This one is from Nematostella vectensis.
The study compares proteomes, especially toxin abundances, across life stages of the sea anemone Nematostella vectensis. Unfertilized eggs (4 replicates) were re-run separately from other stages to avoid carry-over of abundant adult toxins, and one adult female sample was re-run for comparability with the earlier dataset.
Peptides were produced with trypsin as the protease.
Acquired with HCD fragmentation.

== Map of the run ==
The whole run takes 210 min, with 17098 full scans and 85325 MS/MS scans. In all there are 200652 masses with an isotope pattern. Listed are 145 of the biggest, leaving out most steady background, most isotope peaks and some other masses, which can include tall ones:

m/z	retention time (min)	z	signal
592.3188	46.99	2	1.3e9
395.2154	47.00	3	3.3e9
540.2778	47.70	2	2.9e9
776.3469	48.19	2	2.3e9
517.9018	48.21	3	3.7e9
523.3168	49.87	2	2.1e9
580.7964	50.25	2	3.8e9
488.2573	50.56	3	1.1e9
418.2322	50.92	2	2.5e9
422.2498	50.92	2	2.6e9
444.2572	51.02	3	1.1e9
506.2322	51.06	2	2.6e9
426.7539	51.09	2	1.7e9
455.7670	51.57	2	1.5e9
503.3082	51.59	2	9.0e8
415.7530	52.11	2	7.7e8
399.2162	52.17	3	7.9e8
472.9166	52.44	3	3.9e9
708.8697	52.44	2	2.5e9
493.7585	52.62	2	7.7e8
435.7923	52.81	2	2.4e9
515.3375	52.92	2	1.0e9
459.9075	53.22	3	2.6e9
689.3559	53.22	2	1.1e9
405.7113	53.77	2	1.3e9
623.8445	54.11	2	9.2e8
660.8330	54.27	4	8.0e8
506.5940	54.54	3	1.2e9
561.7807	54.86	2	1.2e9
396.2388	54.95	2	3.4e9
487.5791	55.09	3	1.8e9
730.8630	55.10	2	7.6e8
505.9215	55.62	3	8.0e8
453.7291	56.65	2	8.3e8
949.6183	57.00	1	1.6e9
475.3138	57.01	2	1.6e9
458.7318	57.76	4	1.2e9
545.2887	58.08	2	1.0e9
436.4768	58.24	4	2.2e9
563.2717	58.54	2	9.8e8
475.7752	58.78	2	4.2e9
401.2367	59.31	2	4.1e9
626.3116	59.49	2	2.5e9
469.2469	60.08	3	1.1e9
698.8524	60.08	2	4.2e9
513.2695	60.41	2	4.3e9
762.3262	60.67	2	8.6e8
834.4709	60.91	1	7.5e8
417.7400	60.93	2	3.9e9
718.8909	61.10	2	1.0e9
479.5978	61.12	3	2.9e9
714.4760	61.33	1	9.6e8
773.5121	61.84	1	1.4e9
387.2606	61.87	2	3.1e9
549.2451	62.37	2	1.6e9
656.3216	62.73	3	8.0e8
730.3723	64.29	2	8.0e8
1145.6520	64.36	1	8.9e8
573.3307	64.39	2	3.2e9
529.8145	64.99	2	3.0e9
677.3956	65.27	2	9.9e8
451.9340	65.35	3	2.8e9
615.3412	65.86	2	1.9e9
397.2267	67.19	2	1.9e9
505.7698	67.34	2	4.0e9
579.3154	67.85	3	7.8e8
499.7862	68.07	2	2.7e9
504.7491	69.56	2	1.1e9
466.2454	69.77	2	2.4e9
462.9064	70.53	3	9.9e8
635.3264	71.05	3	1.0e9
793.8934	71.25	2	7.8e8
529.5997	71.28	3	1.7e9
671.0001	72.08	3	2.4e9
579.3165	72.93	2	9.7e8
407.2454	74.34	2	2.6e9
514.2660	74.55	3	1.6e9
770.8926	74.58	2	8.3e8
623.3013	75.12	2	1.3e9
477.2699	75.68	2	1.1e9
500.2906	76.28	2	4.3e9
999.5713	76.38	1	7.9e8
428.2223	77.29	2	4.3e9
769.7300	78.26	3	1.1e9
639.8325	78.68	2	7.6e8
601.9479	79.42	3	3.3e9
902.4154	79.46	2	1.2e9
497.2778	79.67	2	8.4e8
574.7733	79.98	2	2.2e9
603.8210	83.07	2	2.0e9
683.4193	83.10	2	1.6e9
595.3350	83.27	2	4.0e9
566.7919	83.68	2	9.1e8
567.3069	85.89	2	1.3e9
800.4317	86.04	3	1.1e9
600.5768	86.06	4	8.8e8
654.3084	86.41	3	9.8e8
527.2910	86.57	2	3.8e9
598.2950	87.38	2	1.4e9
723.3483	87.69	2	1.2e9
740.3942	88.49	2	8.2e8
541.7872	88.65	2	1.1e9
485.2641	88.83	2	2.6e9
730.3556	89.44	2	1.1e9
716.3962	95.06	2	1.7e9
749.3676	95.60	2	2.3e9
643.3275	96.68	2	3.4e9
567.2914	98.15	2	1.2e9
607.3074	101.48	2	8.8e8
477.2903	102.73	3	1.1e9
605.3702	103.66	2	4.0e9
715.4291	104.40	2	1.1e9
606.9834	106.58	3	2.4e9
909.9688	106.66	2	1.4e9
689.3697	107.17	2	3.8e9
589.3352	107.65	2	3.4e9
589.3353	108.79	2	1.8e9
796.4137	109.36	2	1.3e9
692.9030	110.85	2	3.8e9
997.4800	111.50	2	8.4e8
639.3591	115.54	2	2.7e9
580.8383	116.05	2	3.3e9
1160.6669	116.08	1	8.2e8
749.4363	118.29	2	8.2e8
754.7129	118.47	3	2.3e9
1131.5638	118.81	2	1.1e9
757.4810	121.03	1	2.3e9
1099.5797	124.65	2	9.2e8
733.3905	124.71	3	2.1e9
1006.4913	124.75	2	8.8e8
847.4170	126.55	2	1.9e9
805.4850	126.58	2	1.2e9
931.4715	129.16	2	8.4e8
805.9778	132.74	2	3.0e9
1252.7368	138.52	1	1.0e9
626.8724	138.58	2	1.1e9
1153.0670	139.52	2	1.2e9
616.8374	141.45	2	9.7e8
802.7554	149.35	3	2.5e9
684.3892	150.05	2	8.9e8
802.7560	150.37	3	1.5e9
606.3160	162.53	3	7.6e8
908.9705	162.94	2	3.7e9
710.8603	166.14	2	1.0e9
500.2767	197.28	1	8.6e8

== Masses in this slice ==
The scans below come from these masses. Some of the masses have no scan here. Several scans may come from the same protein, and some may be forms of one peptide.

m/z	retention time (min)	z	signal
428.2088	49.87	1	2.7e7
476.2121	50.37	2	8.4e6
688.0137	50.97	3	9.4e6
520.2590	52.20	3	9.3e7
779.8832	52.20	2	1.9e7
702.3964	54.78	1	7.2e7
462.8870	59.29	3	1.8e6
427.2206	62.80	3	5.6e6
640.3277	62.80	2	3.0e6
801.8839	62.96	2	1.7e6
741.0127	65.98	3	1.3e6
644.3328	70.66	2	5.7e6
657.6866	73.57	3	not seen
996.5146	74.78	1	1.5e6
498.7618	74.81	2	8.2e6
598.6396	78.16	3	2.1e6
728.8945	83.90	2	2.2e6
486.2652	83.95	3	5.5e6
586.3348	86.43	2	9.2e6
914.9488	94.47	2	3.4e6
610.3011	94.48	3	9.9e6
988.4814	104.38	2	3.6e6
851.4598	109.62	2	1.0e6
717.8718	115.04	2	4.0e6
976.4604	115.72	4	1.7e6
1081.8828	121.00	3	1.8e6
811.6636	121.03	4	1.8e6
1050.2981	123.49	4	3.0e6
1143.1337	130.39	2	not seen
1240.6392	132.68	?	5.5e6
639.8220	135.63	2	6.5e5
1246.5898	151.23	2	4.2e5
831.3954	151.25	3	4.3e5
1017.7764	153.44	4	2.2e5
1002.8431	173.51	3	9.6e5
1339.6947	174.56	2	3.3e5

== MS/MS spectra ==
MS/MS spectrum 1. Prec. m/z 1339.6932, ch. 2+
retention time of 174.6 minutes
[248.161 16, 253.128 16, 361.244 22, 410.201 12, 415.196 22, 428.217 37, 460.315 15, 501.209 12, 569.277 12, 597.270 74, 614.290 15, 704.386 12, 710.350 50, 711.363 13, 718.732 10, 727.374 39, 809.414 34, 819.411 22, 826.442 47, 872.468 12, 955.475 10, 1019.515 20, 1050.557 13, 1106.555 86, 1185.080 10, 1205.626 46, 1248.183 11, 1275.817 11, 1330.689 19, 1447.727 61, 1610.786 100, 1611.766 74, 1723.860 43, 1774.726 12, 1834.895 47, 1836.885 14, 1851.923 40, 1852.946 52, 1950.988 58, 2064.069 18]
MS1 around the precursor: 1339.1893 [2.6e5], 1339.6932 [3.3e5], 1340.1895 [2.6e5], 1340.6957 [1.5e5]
Ion assignments: [(1610.786, "y14"), (1106.555, "y10"), (597.270, "b5-17"), (1447.727, "y13"), (1950.988, "y17"), (710.350, "b6-17"), (1834.895, "y16-17"), (826.442, "b7"), (1205.626, "y11"), (1723.860, "y15"), (1851.923, "y16"), (727.374, "b6"), (428.217, "b4"), (809.414, "b7-17"), (361.244, "y3"), (819.411, "y7"), (415.196, "internal LDW"), (1019.515, "y9"), (1330.689, "p-17^2"), (2064.069, "y18"), (248.161, "y2"), (460.315, "y4"), (614.290, "b5"), (1050.557, "b9-17"), (704.386, "y6"), (410.201, "b4-18")]
Putative peptide: QALDWLVQLYNQVSSLDDEVLTK isolated at M+1
Assignment confidence: firm
Protein: Uncharacterized protein (NEMVEDRAFT_v1g135950, A7SWX7)

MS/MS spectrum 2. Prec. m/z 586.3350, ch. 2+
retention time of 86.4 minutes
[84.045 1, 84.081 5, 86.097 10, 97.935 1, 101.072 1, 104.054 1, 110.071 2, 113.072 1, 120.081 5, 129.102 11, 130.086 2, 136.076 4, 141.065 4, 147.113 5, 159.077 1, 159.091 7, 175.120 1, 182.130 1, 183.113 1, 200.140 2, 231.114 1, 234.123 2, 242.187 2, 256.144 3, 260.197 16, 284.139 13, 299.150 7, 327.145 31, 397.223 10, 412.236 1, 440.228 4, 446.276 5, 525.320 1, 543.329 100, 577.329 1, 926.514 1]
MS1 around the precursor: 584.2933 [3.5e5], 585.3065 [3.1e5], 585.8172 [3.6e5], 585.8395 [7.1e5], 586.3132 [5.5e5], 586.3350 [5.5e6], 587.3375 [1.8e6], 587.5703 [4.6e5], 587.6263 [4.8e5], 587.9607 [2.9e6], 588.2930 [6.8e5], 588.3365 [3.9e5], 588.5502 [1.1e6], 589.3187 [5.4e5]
Ion assignments: nothing assigned
Putative peptide: no peptide assigned

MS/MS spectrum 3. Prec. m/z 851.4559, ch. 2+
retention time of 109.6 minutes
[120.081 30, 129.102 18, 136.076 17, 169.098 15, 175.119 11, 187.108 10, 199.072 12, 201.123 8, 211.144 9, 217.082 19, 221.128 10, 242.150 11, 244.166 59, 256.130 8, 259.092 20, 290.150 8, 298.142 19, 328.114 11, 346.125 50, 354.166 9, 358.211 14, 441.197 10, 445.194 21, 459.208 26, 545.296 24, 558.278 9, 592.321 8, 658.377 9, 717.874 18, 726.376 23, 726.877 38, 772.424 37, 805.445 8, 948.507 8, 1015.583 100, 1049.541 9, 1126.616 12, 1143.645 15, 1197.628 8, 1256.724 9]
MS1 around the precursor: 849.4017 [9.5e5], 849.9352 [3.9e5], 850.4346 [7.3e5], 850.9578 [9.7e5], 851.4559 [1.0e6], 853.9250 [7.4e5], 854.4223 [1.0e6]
Ion assignments: [(1015.583, "y9"), (244.166, "y2"), (346.125, "internal SEE"), (120.081, "imm. F"), (459.208, "internal SEEL"), (545.296, "y5"), (445.194, "b4"), (259.092, "internal EE"), (298.142, "b3-18"), (217.082, "internal SE"), (129.102, "y1-18"), (169.098, "b2-18"), (1143.645, "y10"), (358.211, "internal PLF"), (1126.616, "y10-17"), (199.072, "internal SE-18"), (242.150, "internal LQ"), (328.114, "internal SEE-18"), (187.108, "b2"), (658.377, "y6"), (1256.724, "y11"), (558.278, "b5"), (211.144, "internal PL"), (805.445, "y7"), (201.123, "internal IS")]
Putative peptide: VSEELQPLFISVDPK isolated at M+1
Assignment confidence: firm
Protein: Uncharacterized protein (NEMVEDRAFT_v1g79458, A7REY8)

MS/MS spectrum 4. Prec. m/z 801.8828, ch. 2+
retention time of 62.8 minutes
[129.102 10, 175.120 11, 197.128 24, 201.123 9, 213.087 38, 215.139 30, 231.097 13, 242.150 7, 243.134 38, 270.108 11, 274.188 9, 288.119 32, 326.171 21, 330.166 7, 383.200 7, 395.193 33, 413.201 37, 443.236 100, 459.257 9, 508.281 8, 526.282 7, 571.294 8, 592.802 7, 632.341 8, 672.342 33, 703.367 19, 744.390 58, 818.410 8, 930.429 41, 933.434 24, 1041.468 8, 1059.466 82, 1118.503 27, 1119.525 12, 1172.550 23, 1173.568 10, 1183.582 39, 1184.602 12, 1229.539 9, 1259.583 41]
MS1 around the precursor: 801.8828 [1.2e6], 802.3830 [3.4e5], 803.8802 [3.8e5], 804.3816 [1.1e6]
Ion assignments: [(443.236, "y4"), (1059.466, "y9"), (930.429, "y8"), (1259.583, "y11"), (243.134, "internal IE"), (213.087, "b2-18"), (413.201, "b4-18"), (672.342, "y6"), (215.139, "internal TL"), (197.128, "internal TL-18"), (1172.550, "y10"), (326.171, "b3-18"), (231.097, "b2"), (175.120, "y1"), (201.123, "internal LS"), (1041.468, "y9-18"), (571.294, "y5"), (526.282, "b5-18"), (330.166, "internal SIE")]
Putative peptide: ETLSIEEETQPNGR
Assignment confidence: firm
Protein: long-chain-fatty-acid--CoA ligase (NEMVEDRAFT_v1g195566, A7T2D4)

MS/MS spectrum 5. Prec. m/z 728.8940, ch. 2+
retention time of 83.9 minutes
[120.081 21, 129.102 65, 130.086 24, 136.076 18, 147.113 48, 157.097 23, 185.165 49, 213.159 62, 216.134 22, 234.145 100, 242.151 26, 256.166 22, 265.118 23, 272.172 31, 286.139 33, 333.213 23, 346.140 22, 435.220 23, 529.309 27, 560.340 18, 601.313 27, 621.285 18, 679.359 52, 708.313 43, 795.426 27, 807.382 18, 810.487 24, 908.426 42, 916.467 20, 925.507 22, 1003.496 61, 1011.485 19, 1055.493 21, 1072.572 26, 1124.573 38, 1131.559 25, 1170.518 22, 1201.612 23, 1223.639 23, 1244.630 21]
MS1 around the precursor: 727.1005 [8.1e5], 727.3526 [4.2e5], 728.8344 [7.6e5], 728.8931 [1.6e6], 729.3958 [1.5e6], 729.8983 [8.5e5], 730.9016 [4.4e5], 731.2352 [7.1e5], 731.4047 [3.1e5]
Ion assignments: [(234.145, "y2"), (129.102, "a2"), (213.159, "internal LV"), (679.359, "y12^2"), (185.165, "internal LV-28"), (147.113, "y1"), (1124.573, "b10"), (286.139, "internal GVE"), (601.313, "y10^2"), (1072.572, "y9"), (810.487, "y7"), (130.086, "y1-17"), (1201.612, "y10"), (333.213, "y3"), (1223.639, "b11"), (157.097, "b2"), (925.507, "y8"), (216.134, "y2-18"), (256.166, "b3"), (120.081, "imm. F"), (1011.485, "b9"), (560.340, "y5")]
Putative peptide: VGVEFDHLNLVSK
Assignment confidence: firm
Protein: Creatinase (NEMVEDRAFT_v1g166808, A7S5W0)

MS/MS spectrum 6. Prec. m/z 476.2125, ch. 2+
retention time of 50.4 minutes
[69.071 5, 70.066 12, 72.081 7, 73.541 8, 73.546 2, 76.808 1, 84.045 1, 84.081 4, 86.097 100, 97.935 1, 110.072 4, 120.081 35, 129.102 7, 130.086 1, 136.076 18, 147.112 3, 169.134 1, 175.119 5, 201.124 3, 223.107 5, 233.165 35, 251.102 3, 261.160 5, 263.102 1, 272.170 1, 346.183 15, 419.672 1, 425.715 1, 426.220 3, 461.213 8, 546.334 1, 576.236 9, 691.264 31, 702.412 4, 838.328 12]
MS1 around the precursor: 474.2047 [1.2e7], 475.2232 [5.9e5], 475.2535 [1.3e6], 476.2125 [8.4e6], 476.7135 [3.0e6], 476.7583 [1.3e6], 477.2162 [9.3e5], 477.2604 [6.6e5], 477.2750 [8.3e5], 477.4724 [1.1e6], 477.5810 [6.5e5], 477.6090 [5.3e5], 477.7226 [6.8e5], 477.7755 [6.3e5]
Ion assignments: [(86.097, "imm. L/I"), (120.081, "imm. F"), (233.165, "a2"), (691.264, "y6"), (346.183, "y3"), (838.328, "y7"), (576.236, "y5"), (461.213, "y4"), (261.160, "b2"), (175.119, "y1"), (263.102, "internal FD"), (419.672, "y7^2")]
Putative peptide: IFDDDGNR
Assignment confidence: firm
Protein: EF-hand domain-containing protein (NEMVEDRAFT_v1g131227, A7STK5)

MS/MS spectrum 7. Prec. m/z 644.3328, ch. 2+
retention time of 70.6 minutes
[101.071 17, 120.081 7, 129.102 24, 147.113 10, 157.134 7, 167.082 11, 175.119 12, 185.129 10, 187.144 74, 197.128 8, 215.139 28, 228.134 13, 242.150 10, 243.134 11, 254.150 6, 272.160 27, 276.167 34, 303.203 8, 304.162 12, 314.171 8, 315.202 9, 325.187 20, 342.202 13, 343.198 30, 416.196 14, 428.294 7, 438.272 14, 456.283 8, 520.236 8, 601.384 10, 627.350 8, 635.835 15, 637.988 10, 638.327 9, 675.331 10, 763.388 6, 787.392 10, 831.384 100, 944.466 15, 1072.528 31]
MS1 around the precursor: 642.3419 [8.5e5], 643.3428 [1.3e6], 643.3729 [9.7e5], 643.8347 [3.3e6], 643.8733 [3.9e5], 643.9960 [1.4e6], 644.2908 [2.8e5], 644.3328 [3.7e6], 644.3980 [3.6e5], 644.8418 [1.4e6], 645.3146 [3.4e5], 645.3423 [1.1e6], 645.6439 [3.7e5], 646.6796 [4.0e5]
Ion assignments: [(831.384, "y7"), (187.144, "a2"), (276.167, "y2"), (1072.528, "y10"), (343.198, "b4"), (215.139, "b2"), (272.160, "b3"), (325.187, "b4-18"), (944.466, "y8"), (438.272, "b5-18"), (416.196, "y7^2"), (175.119, "y1"), (185.129, "internal AL"), (242.150, "internal LGA"), (315.202, "a4"), (456.283, "b5"), (197.128, "b2-18"), (520.236, "y4"), (157.134, "internal AL-28"), (254.150, "b3-18")]
Putative peptide: TLGALPVDEDTR isolated at M+1
Assignment confidence: firm
Protein: SCP domain-containing protein (NEMVEDRAFT_v1g233975, A7RH92)

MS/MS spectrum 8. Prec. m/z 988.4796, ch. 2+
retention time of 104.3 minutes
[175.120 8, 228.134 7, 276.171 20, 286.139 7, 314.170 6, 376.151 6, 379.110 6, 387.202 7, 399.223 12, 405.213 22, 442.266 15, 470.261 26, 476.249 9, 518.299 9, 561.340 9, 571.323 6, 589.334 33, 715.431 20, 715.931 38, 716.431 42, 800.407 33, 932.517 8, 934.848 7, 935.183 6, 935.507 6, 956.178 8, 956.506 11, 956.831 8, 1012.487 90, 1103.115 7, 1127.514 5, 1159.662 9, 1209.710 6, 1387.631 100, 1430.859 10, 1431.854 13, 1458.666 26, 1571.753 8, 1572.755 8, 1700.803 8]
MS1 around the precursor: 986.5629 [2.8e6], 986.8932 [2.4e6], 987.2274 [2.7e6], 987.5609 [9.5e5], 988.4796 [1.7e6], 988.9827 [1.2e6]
Ion assignments: [(1387.631, "y10"), (1012.487, "y7"), (589.334, "b5"), (800.407, "y5"), (1458.666, "y11"), (405.213, "b3"), (276.171, "b2"), (442.266, "internal KELA"), (561.340, "a5"), (518.299, "b4"), (1572.755, "y12 isotope"), (175.120, "y1"), (1571.753, "y12"), (1700.803, "y13"), (387.202, "b3-18"), (314.170, "internal ELA"), (571.323, "b5-18"), (376.151, "internal PYD"), (1127.514, "y8")]
Putative peptide: FKELAPYDPDWYYIR
Assignment confidence: firm
Protein: 40S ribosomal protein S19 (NEMVEDRAFT_v1g172396, A7SN77)

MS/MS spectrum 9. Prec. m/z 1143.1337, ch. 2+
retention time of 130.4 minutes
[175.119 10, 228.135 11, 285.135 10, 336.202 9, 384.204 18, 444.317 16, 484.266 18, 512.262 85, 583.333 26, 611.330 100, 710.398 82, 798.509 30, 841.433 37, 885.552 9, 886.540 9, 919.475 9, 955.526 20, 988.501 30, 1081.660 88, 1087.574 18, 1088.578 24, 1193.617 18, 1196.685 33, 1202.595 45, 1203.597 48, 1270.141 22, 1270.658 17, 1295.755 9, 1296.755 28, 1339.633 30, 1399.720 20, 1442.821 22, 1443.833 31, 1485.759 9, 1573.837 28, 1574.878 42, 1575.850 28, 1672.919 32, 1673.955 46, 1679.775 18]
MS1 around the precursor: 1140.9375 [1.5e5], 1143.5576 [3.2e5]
Ion assignments: [(611.330, "b5"), (1081.660, "y11"), (512.262, "b4"), (710.398, "b6"), (1203.597, "b10 isotope"), (1202.595, "b10"), (841.433, "b7"), (1196.685, "y12"), (1672.919, "y16"), (1443.833, "y14 isotope"), (988.501, "b8"), (798.509, "y8"), (1296.755, "y13 isotope"), (583.333, "a5"), (1088.578, "b9 isotope"), (1442.821, "y14"), (484.266, "a4"), (1087.574, "b9"), (384.204, "internal FHV"), (444.317, "y4"), (228.135, "b2"), (285.135, "internal FH"), (1485.759, "b13"), (1295.755, "y13"), (336.202, "internal HVV")]
Putative peptide: NIFHVVMFVDPVSPASVALIK isolated at M+2
Assignment confidence: firm
Protein: Uncharacterized protein (NEMVEDRAFT_v1g135950, A7SWX7)

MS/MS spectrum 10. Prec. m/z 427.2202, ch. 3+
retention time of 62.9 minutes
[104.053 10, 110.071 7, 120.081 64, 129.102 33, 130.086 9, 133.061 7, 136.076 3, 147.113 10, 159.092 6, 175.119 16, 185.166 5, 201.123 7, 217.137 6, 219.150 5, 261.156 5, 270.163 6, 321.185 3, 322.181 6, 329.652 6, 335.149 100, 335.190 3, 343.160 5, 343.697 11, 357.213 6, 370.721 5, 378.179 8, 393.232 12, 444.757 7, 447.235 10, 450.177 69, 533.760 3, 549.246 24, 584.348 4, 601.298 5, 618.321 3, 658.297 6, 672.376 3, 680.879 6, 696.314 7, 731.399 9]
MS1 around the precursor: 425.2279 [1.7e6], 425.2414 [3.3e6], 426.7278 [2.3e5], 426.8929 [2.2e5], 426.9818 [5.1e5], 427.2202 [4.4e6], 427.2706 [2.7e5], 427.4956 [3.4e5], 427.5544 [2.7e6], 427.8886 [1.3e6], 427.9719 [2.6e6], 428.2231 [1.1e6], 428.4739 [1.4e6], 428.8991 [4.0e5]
Ion assignments: [(335.149, "y2"), (450.177, "y3"), (120.081, "imm. F"), (549.246, "y4"), (175.119, "y1"), (696.314, "y5"), (357.213, "b3"), (343.160, "internal DLN")]
Putative peptide: IKDLNFVDC[Carbamidomethyl]R
Assignment confidence: firm
Protein: NTF2 domain-containing protein (NEMVEDRAFT_v1g38704, A7RFQ7)

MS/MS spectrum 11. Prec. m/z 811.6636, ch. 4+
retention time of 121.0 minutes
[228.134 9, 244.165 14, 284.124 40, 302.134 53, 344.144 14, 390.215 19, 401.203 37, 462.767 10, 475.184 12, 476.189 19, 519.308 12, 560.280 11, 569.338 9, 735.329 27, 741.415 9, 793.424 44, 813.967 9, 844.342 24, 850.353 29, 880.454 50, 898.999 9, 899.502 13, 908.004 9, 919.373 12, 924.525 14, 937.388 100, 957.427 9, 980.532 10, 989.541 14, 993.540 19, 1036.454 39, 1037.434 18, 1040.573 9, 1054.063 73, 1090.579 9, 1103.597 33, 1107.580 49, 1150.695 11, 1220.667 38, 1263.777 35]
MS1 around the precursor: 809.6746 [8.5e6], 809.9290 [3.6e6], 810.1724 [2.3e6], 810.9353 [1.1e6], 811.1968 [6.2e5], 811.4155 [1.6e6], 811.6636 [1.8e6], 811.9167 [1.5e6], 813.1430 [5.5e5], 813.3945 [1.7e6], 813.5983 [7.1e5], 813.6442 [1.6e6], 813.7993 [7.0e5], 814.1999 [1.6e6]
Ion assignments: [(937.388, "y8"), (1054.063, "b18^2"), (302.134, "internal VSD"), (284.124, "internal VSD-18"), (1036.454, "y9"), (401.203, "internal VVSD"), (1263.777, "b11"), (1103.597, "b19^2"), (850.353, "y7"), (735.329, "y6"), (390.215, "y3"), (924.525, "b8"), (989.541, "b17^2"), (899.502, "b16-17^2"), (919.373, "y8-18"), (519.308, "b9^2"), (1150.695, "b10"), (980.532, "b17-18^2"), (462.767, "b8^2"), (813.967, "b14^2"), (908.004, "b16^2"), (569.338, "b5"), (228.134, "internal LN"), (898.999, "b16-18^2")]
Putative peptide: GRLEILNQLLLPHESTYEVVSDTEDGWK isolated at M+2
Assignment confidence: firm
Protein: Methylthioribose-1-phosphate isomerase (v1g237765, A7RF00)

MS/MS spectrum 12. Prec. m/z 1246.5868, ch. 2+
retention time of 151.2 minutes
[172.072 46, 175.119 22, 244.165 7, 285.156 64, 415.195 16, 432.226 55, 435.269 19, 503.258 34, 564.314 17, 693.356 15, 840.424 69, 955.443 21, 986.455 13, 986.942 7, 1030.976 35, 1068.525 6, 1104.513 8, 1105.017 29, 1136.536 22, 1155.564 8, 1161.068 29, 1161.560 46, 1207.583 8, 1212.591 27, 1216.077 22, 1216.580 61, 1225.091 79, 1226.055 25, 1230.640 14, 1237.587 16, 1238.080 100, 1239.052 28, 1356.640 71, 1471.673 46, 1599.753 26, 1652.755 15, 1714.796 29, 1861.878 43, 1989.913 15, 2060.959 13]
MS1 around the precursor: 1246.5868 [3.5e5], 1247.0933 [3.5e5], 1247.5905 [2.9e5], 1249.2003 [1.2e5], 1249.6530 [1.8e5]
Ion assignments: [(1238.080, "p-17^2"), (1356.640, "y12"), (840.424, "y6"), (285.156, "b2"), (432.226, "b3"), (1161.560, "y20^2 isotope"), (1471.673, "y13"), (172.072, "b1"), (1861.878, "y16"), (1030.976, "y18^2"), (503.258, "b4"), (1714.796, "y15"), (1161.068, "y20^2"), (1212.591, "y10"), (1599.753, "y14"), (175.119, "y1"), (1136.536, "b9"), (955.443, "y7"), (435.269, "y3"), (564.314, "y4"), (415.195, "b3-17"), (1237.587, "p-18^2"), (1989.913, "y17"), (693.356, "y5"), (1652.755, "b15"), (2060.959, "y18"), (986.455, "y17-18^2"), (1155.564, "y9"), (1104.513, "y19^2"), (986.942, "y17-17^2"), (1068.525, "y8")]
Putative peptide: [Carbamyl]-QLFAQFDKDGSGSLDFEEFLR
Assignment confidence: good
Protein: EF-hand domain-containing protein (NEMVEDRAFT_v1g131227, A7STK5)

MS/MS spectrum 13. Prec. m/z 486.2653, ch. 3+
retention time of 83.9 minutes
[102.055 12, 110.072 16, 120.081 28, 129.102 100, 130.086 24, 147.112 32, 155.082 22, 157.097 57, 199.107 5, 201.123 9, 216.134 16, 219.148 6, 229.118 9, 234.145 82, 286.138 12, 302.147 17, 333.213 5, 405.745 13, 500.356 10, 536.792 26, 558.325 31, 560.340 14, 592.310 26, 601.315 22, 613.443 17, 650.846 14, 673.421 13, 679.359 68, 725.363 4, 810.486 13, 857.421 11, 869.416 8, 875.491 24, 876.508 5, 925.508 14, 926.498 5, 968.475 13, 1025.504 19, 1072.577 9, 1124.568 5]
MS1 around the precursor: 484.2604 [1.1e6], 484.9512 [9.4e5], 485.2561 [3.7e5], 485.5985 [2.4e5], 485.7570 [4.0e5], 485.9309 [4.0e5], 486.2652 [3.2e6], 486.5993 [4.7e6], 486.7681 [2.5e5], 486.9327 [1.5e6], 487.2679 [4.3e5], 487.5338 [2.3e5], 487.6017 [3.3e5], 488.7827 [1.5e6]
Same neutral mass as scan 5, in a different charge state and at about the same time. Shared peaks include that scan's y2, y3, y5, y7, y8, y9, y10^2 and y12^2.
Ion assignments: [(129.102, "a2"), (234.145, "y2"), (679.359, "y12^2"), (157.097, "b2"), (147.112, "y1"), (120.081, "imm. F"), (536.792, "y9^2"), (592.310, "y10-18^2"), (130.086, "y1-17"), (601.315, "y10^2"), (216.134, "y2-18"), (110.072, "imm. H"), (925.508, "y8"), (650.846, "y11^2"), (560.340, "y5"), (405.745, "y7^2"), (673.421, "y6"), (810.486, "y7"), (286.138, "internal GVE"), (102.055, "imm. E"), (201.123, "internal VE-28"), (229.118, "internal VE"), (1072.577, "y9"), (333.213, "y3"), (1124.568, "b10")]
Putative peptide: VGVEFDHLNLVSK
Assignment confidence: firm
Protein: Creatinase (NEMVEDRAFT_v1g166808, A7S5W0)

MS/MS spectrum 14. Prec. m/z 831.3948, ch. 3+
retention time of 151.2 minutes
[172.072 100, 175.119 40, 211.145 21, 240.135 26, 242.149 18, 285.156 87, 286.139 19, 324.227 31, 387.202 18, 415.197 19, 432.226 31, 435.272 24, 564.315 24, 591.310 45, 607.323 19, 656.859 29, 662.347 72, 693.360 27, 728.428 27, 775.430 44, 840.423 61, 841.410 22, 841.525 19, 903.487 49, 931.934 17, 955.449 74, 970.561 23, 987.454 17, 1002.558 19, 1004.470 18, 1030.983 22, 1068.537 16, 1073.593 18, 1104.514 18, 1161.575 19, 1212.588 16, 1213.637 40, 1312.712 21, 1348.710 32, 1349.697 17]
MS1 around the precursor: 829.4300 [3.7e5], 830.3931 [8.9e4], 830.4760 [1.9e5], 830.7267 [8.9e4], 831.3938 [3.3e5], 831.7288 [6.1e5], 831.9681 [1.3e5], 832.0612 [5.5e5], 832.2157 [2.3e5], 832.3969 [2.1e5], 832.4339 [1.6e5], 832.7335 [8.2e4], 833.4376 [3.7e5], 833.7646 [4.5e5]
The same neutral mass as scan 12, at another charge and at about the same time. Recurring here: scan 12's y4, y5, y6, y7, y8, y10, y18^2 and y19^2.
Ion assignments: [(172.072, "b1"), (285.156, "b2"), (955.449, "y7"), (840.423, "y6"), (175.119, "y1"), (432.226, "b3"), (693.360, "y5"), (564.315, "y4"), (435.272, "y3"), (1030.983, "y18^2"), (415.197, "b3-17"), (1104.514, "y19^2"), (1212.588, "y10"), (1068.537, "y8")]
Putative peptide: [Carbamyl]-QLFAQFDKDGSGSLDFEEFLR
Assignment confidence: good
Protein: EF-hand domain-containing protein (NEMVEDRAFT_v1g131227, A7STK5)

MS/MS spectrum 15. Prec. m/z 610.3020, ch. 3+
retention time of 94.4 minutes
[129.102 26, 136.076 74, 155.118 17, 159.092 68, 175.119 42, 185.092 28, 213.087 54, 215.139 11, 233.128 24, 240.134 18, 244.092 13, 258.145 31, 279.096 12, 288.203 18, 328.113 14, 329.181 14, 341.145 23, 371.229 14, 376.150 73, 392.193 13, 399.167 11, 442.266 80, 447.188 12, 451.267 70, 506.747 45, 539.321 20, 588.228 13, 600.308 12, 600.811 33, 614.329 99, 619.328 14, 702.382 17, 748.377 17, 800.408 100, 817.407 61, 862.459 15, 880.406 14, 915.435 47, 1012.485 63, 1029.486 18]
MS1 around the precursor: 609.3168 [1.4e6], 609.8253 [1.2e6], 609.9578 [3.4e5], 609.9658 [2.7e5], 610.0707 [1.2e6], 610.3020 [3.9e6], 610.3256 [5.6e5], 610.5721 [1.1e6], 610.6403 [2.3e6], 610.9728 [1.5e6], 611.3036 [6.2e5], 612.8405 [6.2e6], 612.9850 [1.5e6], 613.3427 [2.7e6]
Relative to scan 8, the neutral mass is about 147.06 Da lighter. Shared peaks include that scan's y1, y5 and y7. Moved by the same mass: scan 8's b3 to 258.145 (b2 here), b4 to 371.229 (b3 here), b5 to 442.266 (b4 here).
Ion assignments: [(800.408, "y5"), (614.329, "y4"), (442.266, "b4"), (136.076, "imm. Y"), (376.150, "internal PYD"), (451.267, "y3"), (159.092, "imm. W"), (1012.485, "y7"), (817.407, "b7"), (213.087, "internal DP"), (915.435, "y6"), (506.747, "y7^2"), (175.119, "y1"), (258.145, "b2"), (185.092, "internal DP-28"), (539.321, "b5"), (288.203, "y2"), (1029.486, "b9"), (240.134, "b2-18"), (702.382, "b6"), (328.113, "internal DPD"), (371.229, "b3"), (392.193, "y5-17^2"), (588.228, "internal PYDPD"), (447.188, "internal APYD"), (279.096, "internal YD"), (399.167, "internal PDW")]
Putative peptide: KELAPYDPDWYYIR
Assignment confidence: firm
Protein: 40S ribosomal protein S19 (NEMVEDRAFT_v1g172396, A7SN77)

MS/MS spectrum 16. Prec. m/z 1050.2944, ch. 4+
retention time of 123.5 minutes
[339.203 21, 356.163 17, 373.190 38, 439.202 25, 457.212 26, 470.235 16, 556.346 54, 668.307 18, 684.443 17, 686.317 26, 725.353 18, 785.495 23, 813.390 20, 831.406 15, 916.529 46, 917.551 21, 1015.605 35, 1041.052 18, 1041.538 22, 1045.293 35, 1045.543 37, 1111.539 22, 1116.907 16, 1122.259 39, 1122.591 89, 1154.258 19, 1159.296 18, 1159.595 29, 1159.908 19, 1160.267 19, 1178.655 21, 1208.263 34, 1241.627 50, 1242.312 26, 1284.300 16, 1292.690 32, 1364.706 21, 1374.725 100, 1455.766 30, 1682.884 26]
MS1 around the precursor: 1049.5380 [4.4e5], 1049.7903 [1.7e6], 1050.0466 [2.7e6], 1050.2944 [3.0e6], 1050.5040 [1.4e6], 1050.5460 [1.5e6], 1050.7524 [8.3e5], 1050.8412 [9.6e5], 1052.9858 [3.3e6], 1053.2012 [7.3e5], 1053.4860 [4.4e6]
Ion assignments: [(1122.591, "y29^3 isotope"), (556.346, "y5"), (916.529, "y8"), (1122.259, "y29^3"), (373.190, "b3"), (1045.543, "p-17^4 isotope"), (1015.605, "y9"), (1045.293, "p-17^4"), (1292.690, "y11"), (1455.766, "y12"), (686.317, "b6-17"), (457.212, "b4-17"), (1682.884, "y14"), (785.495, "y7"), (1041.538, "b9"), (1178.655, "y10"), (339.203, "y9^3"), (1364.706, "y23^2"), (813.390, "b7-18"), (356.163, "b3-17"), (684.443, "y6"), (1284.300, "b33^3"), (831.406, "b7")]
Putative peptide: QMLTQTQPIQQAVFTGHINQFTNIYNYVMTKPNVVK isolated at M+3
Assignment confidence: good
Protein: Uncharacterized protein (NEMVEDRAFT_v1g135950, A7SWX7)

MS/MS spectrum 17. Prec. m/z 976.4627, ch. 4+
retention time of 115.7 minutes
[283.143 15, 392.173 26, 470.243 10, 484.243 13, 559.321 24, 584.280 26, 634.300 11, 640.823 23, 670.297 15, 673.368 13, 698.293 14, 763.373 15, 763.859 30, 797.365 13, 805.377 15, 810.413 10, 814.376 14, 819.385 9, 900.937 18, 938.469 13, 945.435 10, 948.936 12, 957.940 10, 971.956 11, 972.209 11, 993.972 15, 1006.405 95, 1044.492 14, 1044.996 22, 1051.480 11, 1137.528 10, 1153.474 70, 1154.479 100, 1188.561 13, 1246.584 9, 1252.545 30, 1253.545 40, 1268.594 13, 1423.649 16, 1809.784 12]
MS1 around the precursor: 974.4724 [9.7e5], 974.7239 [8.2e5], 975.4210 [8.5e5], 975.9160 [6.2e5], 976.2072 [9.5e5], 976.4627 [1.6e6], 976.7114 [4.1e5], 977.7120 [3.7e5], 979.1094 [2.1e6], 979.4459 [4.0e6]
Ion assignments: [(763.859, "b13^2"), (584.280, "b10^2"), (559.321, "y5"), (640.823, "b11^2"), (1044.996, "y19^2 isotope"), (900.937, "y17^2"), (1423.649, "y25-17^2"), (993.972, "y18^2"), (805.377, "b14-18^2"), (763.373, "y15^2"), (1044.492, "y19^2"), (814.376, "b14^2"), (484.243, "b8^2"), (1188.561, "b19^2"), (673.368, "y6"), (938.469, "y9"), (1268.594, "y12"), (948.936, "b16-18^2"), (810.413, "y7"), (957.940, "b16^2"), (1137.528, "y20^2")]
Putative peptide: DIANRYPHAELMDTWTWFQSGINTDGAHNPVTSR isolated at M+2
Assignment confidence: good
Protein: Creatinase (NEMVEDRAFT_v1g166808, A7S5W0)

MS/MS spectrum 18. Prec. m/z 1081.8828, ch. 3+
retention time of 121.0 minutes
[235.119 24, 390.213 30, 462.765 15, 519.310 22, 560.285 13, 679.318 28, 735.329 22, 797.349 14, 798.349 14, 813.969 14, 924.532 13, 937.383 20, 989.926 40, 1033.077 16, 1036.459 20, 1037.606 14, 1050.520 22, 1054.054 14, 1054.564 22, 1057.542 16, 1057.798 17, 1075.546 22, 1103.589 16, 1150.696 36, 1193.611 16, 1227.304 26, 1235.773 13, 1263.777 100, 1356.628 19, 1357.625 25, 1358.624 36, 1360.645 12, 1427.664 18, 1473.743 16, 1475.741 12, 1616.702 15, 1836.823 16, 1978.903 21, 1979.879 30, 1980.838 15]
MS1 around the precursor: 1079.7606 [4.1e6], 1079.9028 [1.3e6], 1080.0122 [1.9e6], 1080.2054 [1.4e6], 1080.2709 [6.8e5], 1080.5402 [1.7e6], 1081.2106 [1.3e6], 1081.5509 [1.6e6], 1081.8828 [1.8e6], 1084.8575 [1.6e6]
Ion assignments: [(1263.777, "b11"), (989.926, "y17^2"), (1150.696, "b10"), (390.213, "y3"), (235.119, "internal PH"), (735.329, "y6"), (1054.564, "b18^2 isotope"), (1075.546, "p-17^3"), (519.310, "b9^2"), (1978.903, "y17"), (937.383, "y8"), (1036.459, "y9"), (1103.589, "b19^2"), (462.765, "b8^2"), (1037.606, "b9"), (1054.054, "b18^2"), (813.969, "b14^2"), (924.532, "b8"), (1235.773, "a11")]
Putative peptide: GRLEILNQLLLPHESTYEVVSDTEDGWK isolated at M+2
Assignment confidence: good
Protein: Methylthioribose-1-phosphate isomerase (v1g237765, A7RF00)

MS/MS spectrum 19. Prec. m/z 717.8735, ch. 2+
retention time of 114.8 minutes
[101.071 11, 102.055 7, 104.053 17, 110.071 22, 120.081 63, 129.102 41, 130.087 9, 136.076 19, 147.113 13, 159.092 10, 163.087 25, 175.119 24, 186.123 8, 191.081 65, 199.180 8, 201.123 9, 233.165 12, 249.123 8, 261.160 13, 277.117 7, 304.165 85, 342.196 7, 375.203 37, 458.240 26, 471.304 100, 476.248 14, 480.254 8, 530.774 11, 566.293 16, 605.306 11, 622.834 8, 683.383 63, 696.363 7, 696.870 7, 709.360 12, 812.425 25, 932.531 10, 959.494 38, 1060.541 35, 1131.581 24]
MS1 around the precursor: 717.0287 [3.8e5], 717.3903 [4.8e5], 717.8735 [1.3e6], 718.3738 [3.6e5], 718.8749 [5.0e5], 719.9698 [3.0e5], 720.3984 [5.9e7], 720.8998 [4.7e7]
Ion assignments: [(471.304, "y4"), (304.165, "b2"), (191.081, "b1"), (120.081, "imm. F"), (683.383, "y6"), (959.494, "y8"), (375.203, "b3"), (1060.541, "y9"), (458.240, "b4-18"), (812.425, "y7"), (163.087, "a1"), (175.119, "y1"), (1131.581, "y10"), (566.293, "y10^2"), (476.248, "b4"), (709.360, "p-17^2"), (530.774, "y9^2"), (605.306, "b5-18"), (480.254, "y8^2"), (622.834, "y11^2"), (249.123, "internal TF"), (342.196, "y6^2"), (277.117, "internal FE"), (102.055, "imm. E")]
Putative peptide: [Carbamyl]-FLATFEPDPAKR
Assignment confidence: good
Protein: EF-hand domain-containing protein (NEMVEDRAFT_v1g131227, A7STK5)

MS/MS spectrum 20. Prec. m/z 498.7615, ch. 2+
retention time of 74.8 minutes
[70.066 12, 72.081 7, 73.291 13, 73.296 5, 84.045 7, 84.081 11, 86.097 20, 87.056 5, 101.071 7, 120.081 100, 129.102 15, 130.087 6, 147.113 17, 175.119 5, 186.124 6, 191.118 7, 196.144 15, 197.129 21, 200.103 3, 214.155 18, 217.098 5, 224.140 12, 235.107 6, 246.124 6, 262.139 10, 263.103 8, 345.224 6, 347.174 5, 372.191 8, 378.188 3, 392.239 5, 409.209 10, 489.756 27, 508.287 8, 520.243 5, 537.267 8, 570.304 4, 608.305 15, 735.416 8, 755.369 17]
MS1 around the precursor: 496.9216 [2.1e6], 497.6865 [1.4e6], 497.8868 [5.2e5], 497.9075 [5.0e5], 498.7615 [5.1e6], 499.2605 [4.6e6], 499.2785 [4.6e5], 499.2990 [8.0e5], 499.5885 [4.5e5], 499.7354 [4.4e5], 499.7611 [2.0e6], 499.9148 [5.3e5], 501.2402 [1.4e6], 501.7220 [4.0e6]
Ion assignments: [(120.081, "imm. F"), (489.756, "p-18^2"), (86.097, "imm. L/I"), (214.155, "a2"), (147.113, "y1"), (755.369, "y6"), (129.102, "y1-18"), (608.305, "y5"), (224.140, "b2-18"), (84.081, "imm. K-17"), (262.139, "y2"), (409.209, "y3"), (537.267, "y4"), (372.191, "b3-17"), (263.103, "internal FD"), (101.071, "a1"), (84.045, "imm. Q-17"), (130.087, "y1-17"), (235.107, "internal FD-28"), (520.243, "y4-17"), (347.174, "internal FAQ"), (570.304, "b5-18"), (200.103, "internal AQ"), (378.188, "y6^2")]
Putative peptide: QLFAQFDK
Assignment confidence: firm
Protein: EF-hand domain-containing protein (NEMVEDRAFT_v1g131227, A7STK5)

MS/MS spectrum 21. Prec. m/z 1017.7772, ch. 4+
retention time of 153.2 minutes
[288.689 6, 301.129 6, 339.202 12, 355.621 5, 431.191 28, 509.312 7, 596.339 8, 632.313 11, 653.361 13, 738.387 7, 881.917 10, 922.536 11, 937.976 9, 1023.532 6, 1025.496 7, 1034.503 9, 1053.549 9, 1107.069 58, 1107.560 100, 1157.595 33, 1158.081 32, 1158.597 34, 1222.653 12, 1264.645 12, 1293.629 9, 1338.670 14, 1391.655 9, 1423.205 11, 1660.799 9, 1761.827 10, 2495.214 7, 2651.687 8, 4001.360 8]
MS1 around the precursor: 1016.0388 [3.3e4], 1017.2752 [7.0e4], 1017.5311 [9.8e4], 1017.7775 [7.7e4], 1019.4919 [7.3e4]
Ion assignments: [(1107.069, "y21^2"), (1157.595, "y22^2"), (431.191, "internal PAFD"), (653.361, "b8"), (339.202, "internal PVAA"), (1264.645, "y24^2"), (1222.653, "b13"), (922.536, "b11"), (632.313, "y5"), (1761.827, "y16"), (937.976, "y17^2"), (1660.799, "y15"), (596.339, "b7"), (509.312, "b6"), (738.387, "y21^3")]
Putative peptide: GIPVAASGIGVWNPAFDVTPAGLITGIVTEHGTFSPQEMK isolated at M+3
Assignment confidence: good
Protein: Methylthioribose-1-phosphate isomerase (v1g237765, A7RF00)

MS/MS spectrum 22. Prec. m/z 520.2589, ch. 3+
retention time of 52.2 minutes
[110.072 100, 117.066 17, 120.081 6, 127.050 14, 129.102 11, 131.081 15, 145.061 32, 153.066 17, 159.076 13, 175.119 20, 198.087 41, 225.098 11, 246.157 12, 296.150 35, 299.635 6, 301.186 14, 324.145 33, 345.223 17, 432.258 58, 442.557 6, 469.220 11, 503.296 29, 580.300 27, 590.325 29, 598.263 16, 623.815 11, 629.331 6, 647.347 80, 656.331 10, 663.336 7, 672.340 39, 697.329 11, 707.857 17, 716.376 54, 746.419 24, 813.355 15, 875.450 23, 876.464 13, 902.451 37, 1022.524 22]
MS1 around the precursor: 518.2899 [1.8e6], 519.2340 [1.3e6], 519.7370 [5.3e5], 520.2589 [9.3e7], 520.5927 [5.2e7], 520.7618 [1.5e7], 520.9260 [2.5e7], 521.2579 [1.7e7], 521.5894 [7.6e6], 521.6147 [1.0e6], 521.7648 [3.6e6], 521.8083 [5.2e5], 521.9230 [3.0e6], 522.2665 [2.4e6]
Ion assignments: [(110.072, "imm. H"), (647.347, "y7"), (432.258, "y4"), (198.087, "b3-18"), (672.340, "y13^2"), (145.061, "b2"), (503.296, "y5"), (590.325, "y6"), (580.300, "y11^2"), (746.419, "y8"), (875.450, "y9"), (1022.524, "y10"), (175.119, "y1"), (117.066, "a2"), (345.223, "y3"), (707.857, "y14^2"), (598.263, "internal PSHFE"), (131.081, "internal SA-28"), (813.355, "b8"), (127.050, "b2-18"), (159.076, "internal SA"), (246.157, "y2"), (225.098, "internal SH"), (697.329, "internal PSHFEV"), (623.815, "y12^2"), (469.220, "internal PSHF"), (663.336, "y13-18^2"), (629.331, "y7-18"), (120.081, "imm. F")]
Putative peptide: GSAPSHFEVGSASVAR
Assignment confidence: firm
Protein: 40S ribosomal protein S19 (NEMVEDRAFT_v1g172396, A7SN77)

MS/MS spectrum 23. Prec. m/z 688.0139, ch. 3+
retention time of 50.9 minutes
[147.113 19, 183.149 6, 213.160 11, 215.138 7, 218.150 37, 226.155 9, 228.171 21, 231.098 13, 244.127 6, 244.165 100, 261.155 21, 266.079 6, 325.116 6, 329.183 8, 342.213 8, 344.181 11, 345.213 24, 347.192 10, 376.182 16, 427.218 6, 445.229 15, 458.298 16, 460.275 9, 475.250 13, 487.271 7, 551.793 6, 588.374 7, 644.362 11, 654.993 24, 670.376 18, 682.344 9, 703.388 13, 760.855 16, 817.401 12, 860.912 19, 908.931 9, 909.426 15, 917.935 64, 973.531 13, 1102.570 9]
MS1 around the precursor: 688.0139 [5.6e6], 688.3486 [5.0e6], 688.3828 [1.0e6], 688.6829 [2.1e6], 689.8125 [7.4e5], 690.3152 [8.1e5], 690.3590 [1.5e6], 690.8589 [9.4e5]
Ion assignments: nothing assigned
Putative peptide: not identified

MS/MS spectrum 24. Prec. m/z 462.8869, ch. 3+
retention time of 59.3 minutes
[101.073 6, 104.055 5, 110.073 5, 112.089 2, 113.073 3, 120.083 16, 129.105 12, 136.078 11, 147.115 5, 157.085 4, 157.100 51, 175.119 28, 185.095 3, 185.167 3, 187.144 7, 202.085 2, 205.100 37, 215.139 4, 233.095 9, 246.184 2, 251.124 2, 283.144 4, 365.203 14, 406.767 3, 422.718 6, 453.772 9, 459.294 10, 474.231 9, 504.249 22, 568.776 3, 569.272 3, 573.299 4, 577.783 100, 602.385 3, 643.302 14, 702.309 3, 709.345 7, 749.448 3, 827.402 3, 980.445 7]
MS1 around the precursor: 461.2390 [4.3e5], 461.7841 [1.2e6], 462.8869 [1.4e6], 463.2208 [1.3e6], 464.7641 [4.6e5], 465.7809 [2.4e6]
Ion assignments: [(577.783, "y9^2"), (205.100, "a2"), (175.119, "y1"), (504.249, "y8^2"), (120.083, "imm. F"), (365.203, "y6^2"), (643.302, "y10^2"), (136.078, "imm. Y"), (474.231, "y4"), (233.095, "b2"), (422.718, "y7^2"), (104.055, "imm. M"), (573.299, "y5"), (827.402, "y7-17"), (569.272, "y9-17^2"), (568.776, "y9-18^2")]
Putative peptide: TMFYDRVPSDR
Assignment confidence: firm
Protein: Creatinase (NEMVEDRAFT_v1g166808, A7S5W0)

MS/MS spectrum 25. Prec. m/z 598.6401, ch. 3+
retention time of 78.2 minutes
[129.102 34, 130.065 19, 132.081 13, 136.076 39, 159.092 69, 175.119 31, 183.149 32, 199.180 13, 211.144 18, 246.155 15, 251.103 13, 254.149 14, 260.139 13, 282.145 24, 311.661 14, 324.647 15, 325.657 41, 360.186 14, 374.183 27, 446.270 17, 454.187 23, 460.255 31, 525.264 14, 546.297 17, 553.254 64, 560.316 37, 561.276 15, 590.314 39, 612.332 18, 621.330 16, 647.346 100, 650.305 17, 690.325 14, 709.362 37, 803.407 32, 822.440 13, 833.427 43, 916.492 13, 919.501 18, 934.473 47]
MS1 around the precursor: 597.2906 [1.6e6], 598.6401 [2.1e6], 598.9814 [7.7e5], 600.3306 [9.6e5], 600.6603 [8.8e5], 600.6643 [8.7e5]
Ion assignments: [(647.346, "y6"), (159.092, "imm. W"), (553.254, "b5"), (934.473, "y8"), (833.427, "y7"), (325.657, "b6^2"), (560.316, "y5"), (183.149, "internal PL-28"), (175.119, "y1"), (374.183, "b7^2"), (454.187, "b4"), (211.144, "internal PL"), (612.332, "y11-18^2"), (446.270, "y4"), (650.305, "b6"), (621.330, "y11^2"), (246.155, "y2")]
Putative peptide: AMHNVPPLTWSNSIAR
Assignment confidence: firm
Protein: SCP domain-containing protein (NEMVEDRAFT_v1g233975, A7RH92)

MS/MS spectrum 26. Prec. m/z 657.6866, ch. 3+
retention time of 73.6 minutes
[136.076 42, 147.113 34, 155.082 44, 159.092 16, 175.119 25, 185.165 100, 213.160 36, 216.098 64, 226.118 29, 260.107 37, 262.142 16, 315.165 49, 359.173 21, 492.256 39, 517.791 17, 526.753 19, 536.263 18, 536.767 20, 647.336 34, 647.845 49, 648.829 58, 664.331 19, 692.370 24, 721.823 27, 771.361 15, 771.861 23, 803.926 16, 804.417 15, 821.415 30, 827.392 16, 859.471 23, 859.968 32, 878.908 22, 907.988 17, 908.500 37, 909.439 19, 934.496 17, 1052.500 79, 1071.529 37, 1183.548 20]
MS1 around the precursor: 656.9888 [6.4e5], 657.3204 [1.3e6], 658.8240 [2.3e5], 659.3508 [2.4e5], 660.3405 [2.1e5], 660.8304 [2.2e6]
Ion assignments: [(136.076, "imm. Y"), (492.256, "y4"), (821.415, "y7"), (175.119, "y1"), (692.370, "y6"), (909.439, "b10"), (934.496, "y8"), (803.926, "y15^2")]
Putative peptide: GLGHTGGTLDKLESIPGYR
Assignment confidence: good
Protein: Thymidine phosphorylase (NEMVEDRAFT_v1g241446, A7RXX2)

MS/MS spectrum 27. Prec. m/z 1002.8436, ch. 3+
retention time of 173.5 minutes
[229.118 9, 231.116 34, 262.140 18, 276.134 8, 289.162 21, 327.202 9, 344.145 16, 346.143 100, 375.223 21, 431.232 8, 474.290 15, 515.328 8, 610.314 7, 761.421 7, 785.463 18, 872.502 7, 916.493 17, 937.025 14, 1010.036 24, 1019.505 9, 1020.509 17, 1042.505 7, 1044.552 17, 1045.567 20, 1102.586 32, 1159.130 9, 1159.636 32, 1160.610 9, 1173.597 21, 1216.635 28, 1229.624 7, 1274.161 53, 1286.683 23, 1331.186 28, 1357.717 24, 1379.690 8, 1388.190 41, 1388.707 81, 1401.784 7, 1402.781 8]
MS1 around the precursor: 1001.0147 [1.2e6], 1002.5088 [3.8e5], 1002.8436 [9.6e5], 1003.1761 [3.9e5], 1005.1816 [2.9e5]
Ion assignments: [(346.143, "b3"), (1274.161, "y21^2"), (1388.190, "y23^2"), (231.116, "b2"), (1102.586, "y18^2"), (1159.636, "y19^2 isotope"), (1216.635, "y20^2"), (1010.036, "y16^2"), (375.223, "y3"), (1045.567, "y17^2"), (262.140, "y2"), (1020.509, "y8 isotope"), (344.145, "internal DID"), (474.290, "y4"), (1019.505, "y8"), (229.118, "internal DI"), (1159.130, "y19^2"), (1379.690, "y23-17^2"), (1402.781, "y11 isotope"), (761.421, "y6"), (1401.784, "y11")]
Putative peptide: MVDIDDLNAFELLDILREEWTVLDK isolated at M+1
Assignment confidence: firm
Protein: Uncharacterized protein (NEMVEDRAFT_v1g135950, A7SWX7)

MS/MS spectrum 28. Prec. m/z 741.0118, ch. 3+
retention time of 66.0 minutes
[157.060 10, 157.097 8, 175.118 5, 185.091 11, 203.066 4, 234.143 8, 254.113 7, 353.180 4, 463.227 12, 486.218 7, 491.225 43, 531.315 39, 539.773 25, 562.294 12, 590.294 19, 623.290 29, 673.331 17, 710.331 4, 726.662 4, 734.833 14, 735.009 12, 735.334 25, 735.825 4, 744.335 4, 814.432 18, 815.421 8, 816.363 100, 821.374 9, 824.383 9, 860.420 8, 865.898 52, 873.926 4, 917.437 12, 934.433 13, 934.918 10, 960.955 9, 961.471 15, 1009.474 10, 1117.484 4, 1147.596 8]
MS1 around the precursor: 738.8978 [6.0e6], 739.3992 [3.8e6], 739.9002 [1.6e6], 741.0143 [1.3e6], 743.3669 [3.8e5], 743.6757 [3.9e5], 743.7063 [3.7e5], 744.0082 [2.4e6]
Ion assignments: [(816.363, "y13^2"), (865.898, "y14^2"), (491.225, "b4"), (623.290, "y15^3"), (735.334, "p-17^3"), (539.773, "y9^2"), (590.294, "b5"), (734.833, "y12^2"), (934.433, "y15^2"), (463.227, "a4"), (562.294, "a5"), (735.009, "p-18^3"), (175.118, "y1")]
Putative peptide: [Gln->pyro-Glu]-QLEHVYC[Carbamidomethyl]TETRPYNQGSR
Assignment confidence: good
Protein: Methylthioribose-1-phosphate isomerase (v1g237765, A7RF00)

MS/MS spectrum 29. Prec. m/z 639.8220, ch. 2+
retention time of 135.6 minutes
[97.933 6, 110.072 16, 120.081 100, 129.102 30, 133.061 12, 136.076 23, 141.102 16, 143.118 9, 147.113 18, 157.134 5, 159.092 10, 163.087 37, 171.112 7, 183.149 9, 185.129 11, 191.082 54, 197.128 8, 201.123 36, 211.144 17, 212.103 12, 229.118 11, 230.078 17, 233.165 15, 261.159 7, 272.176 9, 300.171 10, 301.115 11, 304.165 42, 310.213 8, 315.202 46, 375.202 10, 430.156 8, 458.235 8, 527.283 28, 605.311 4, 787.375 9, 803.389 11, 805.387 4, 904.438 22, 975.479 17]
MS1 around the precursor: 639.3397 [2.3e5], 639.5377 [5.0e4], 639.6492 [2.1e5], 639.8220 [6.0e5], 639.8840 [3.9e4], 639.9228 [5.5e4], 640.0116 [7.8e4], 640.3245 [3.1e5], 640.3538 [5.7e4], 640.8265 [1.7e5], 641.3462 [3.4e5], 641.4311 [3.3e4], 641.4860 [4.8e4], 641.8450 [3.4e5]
Against scan 19, this peptide measures about 156.10 Da lighter. The peaks in common include scan 19's b1, b2 and b3. Shifted by that mass: that scan's y4 to 315.202 (y3 here), y6 to 527.283 (y5 here), y8 to 803.389 (y7 here), y9 to 904.438 (y8 here), y10 to 975.479 (y9 here).
Ion assignments: [(120.081, "imm. F"), (191.082, "b1"), (315.202, "y3"), (304.165, "b2"), (163.087, "a1"), (201.123, "y2-17"), (129.102, "y1-18"), (527.283, "y5"), (904.438, "y8"), (147.113, "y1"), (975.479, "y9"), (803.389, "y7"), (185.129, "internal LA"), (375.202, "b3"), (458.235, "b4-18"), (157.134, "internal LA-28"), (605.311, "b5-18")]
Putative peptide: [Carbamyl]-FLATFEPDPAK
Assignment confidence: good
Protein: EF-hand domain-containing protein (NEMVEDRAFT_v1g131227, A7STK5)

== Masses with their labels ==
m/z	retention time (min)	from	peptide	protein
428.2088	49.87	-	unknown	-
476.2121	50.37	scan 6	IFDDDGNR	EF-hand domain-containing protein (A7STK5)
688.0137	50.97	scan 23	unknown	-
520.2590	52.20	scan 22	GSAPSHFEVGSASVAR	40S ribosomal protein S19 (A7SN77)
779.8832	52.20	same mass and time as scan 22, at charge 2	GSAPSHFEVGSASVAR	40S ribosomal protein S19 (A7SN77)
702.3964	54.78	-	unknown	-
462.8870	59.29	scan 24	TMFYDRVPSDR	Creatinase (A7S5W0)
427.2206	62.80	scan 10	IKDLNFVDC[Carbamidomethyl]R	NTF2 domain-containing protein (A7RFQ7)
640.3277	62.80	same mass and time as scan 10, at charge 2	IKDLNFVDC[Carbamidomethyl]R	NTF2 domain-containing protein (A7RFQ7)
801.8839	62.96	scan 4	ETLSIEEETQPNGR	long-chain-fatty-acid--CoA ligase (A7T2D4)
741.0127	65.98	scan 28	[Gln->pyro-Glu]-QLEHVYC[Carbamidomethyl]TETRPYNQGSR	v1g237765
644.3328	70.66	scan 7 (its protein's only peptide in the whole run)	TLGALPVDEDTR isolated at M+1	SCP domain-containing protein (A7RH92) (rests on one peptide)
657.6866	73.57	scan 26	GLGHTGGTLDKLESIPGYR	Thymidine phosphorylase (A7RXX2)
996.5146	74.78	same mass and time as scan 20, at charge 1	QLFAQFDK	EF-hand domain-containing protein (A7STK5)
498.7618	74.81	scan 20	QLFAQFDK	EF-hand domain-containing protein (A7STK5)
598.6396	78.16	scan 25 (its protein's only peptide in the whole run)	AMHNVPPLTWSNSIAR	SCP domain-containing protein (A7RH92) (rests on one peptide)
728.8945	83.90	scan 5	VGVEFDHLNLVSK	Creatinase (A7S5W0)
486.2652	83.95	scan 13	VGVEFDHLNLVSK	Creatinase (A7S5W0)
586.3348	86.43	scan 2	unknown	-
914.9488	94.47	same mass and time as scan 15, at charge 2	KELAPYDPDWYYIR	40S ribosomal protein S19 (A7SN77)
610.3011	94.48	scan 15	KELAPYDPDWYYIR	40S ribosomal protein S19 (A7SN77)
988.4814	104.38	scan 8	FKELAPYDPDWYYIR	40S ribosomal protein S19 (A7SN77)
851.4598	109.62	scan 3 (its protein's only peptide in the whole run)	VSEELQPLFISVDPK isolated at M+1	Uncharacterized protein (A7REY8) (rests on one peptide)
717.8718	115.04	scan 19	[Carbamyl]-FLATFEPDPAKR	EF-hand domain-containing protein (A7STK5)
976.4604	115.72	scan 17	DIANRYPHAELMDTWTWFQSGINTDGAHNPVTSR isolated at M+2	Creatinase (A7S5W0)
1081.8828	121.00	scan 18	GRLEILNQLLLPHESTYEVVSDTEDGWK isolated at M+2	v1g237765
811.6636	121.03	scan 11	GRLEILNQLLLPHESTYEVVSDTEDGWK isolated at M+2	v1g237765
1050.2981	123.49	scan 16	QMLTQTQPIQQAVFTGHINQFTNIYNYVMTKPNVVK isolated at M+3	Uncharacterized protein (A7SWX7)
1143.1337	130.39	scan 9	NIFHVVMFVDPVSPASVALIK isolated at M+2	Uncharacterized protein (A7SWX7)
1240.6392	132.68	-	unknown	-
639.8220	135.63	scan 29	[Carbamyl]-FLATFEPDPAK	EF-hand domain-containing protein (A7STK5)
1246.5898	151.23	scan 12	[Carbamyl]-QLFAQFDKDGSGSLDFEEFLR	EF-hand domain-containing protein (A7STK5)
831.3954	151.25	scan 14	[Carbamyl]-QLFAQFDKDGSGSLDFEEFLR	EF-hand domain-containing protein (A7STK5)
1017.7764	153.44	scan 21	GIPVAASGIGVWNPAFDVTPAGLITGIVTEHGTFSPQEMK isolated at M+3	v1g237765
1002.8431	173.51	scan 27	MVDIDDLNAFELLDILREEWTVLDK isolated at M+1	Uncharacterized protein (A7SWX7)
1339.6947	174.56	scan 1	QALDWLVQLYNQVSSLDDEVLTK isolated at M+1	Uncharacterized protein (A7SWX7)

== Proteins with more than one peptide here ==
- Scans 1, 9, 16 and 27: 4 peptides of Uncharacterized protein (NEMVEDRAFT_v1g135950, A7SWX7). These scans cover residues 369-393, 465-485, 537-559 and 628-663 of its 679 residues.
- Scans 5, 13, 17 and 24: 3 peptides of Creatinase (NEMVEDRAFT_v1g166808, A7S5W0). These scans cover residues 97-109, 181-214 and 240-250 of its 380 residues.
- Scans 6, 12, 14, 19, 20 and 29: 5 peptides of EF-hand domain-containing protein (NEMVEDRAFT_v1g131227, A7STK5). These scans cover residues 51-58, 83-103 and 163-174 of its 192 residues.
- Scans 7 and 25: 2 peptides of SCP domain-containing protein (NEMVEDRAFT_v1g233975, A7RH92). These scans cover residues 17-32 and 203-214 of its 358 residues.
- Scans 8, 15 and 22: 3 peptides of 40S ribosomal protein S19 (NEMVEDRAFT_v1g172396, A7SN77). These scans cover residues 43-57 and 87-102 of its 143 residues.
- Scans 11, 18, 21 and 28: 3 peptides of Methylthioribose-1-phosphate isomerase (v1g237765, A7RF00). These scans cover residues 11-38, 186-203 and 303-342 of its 350 residues.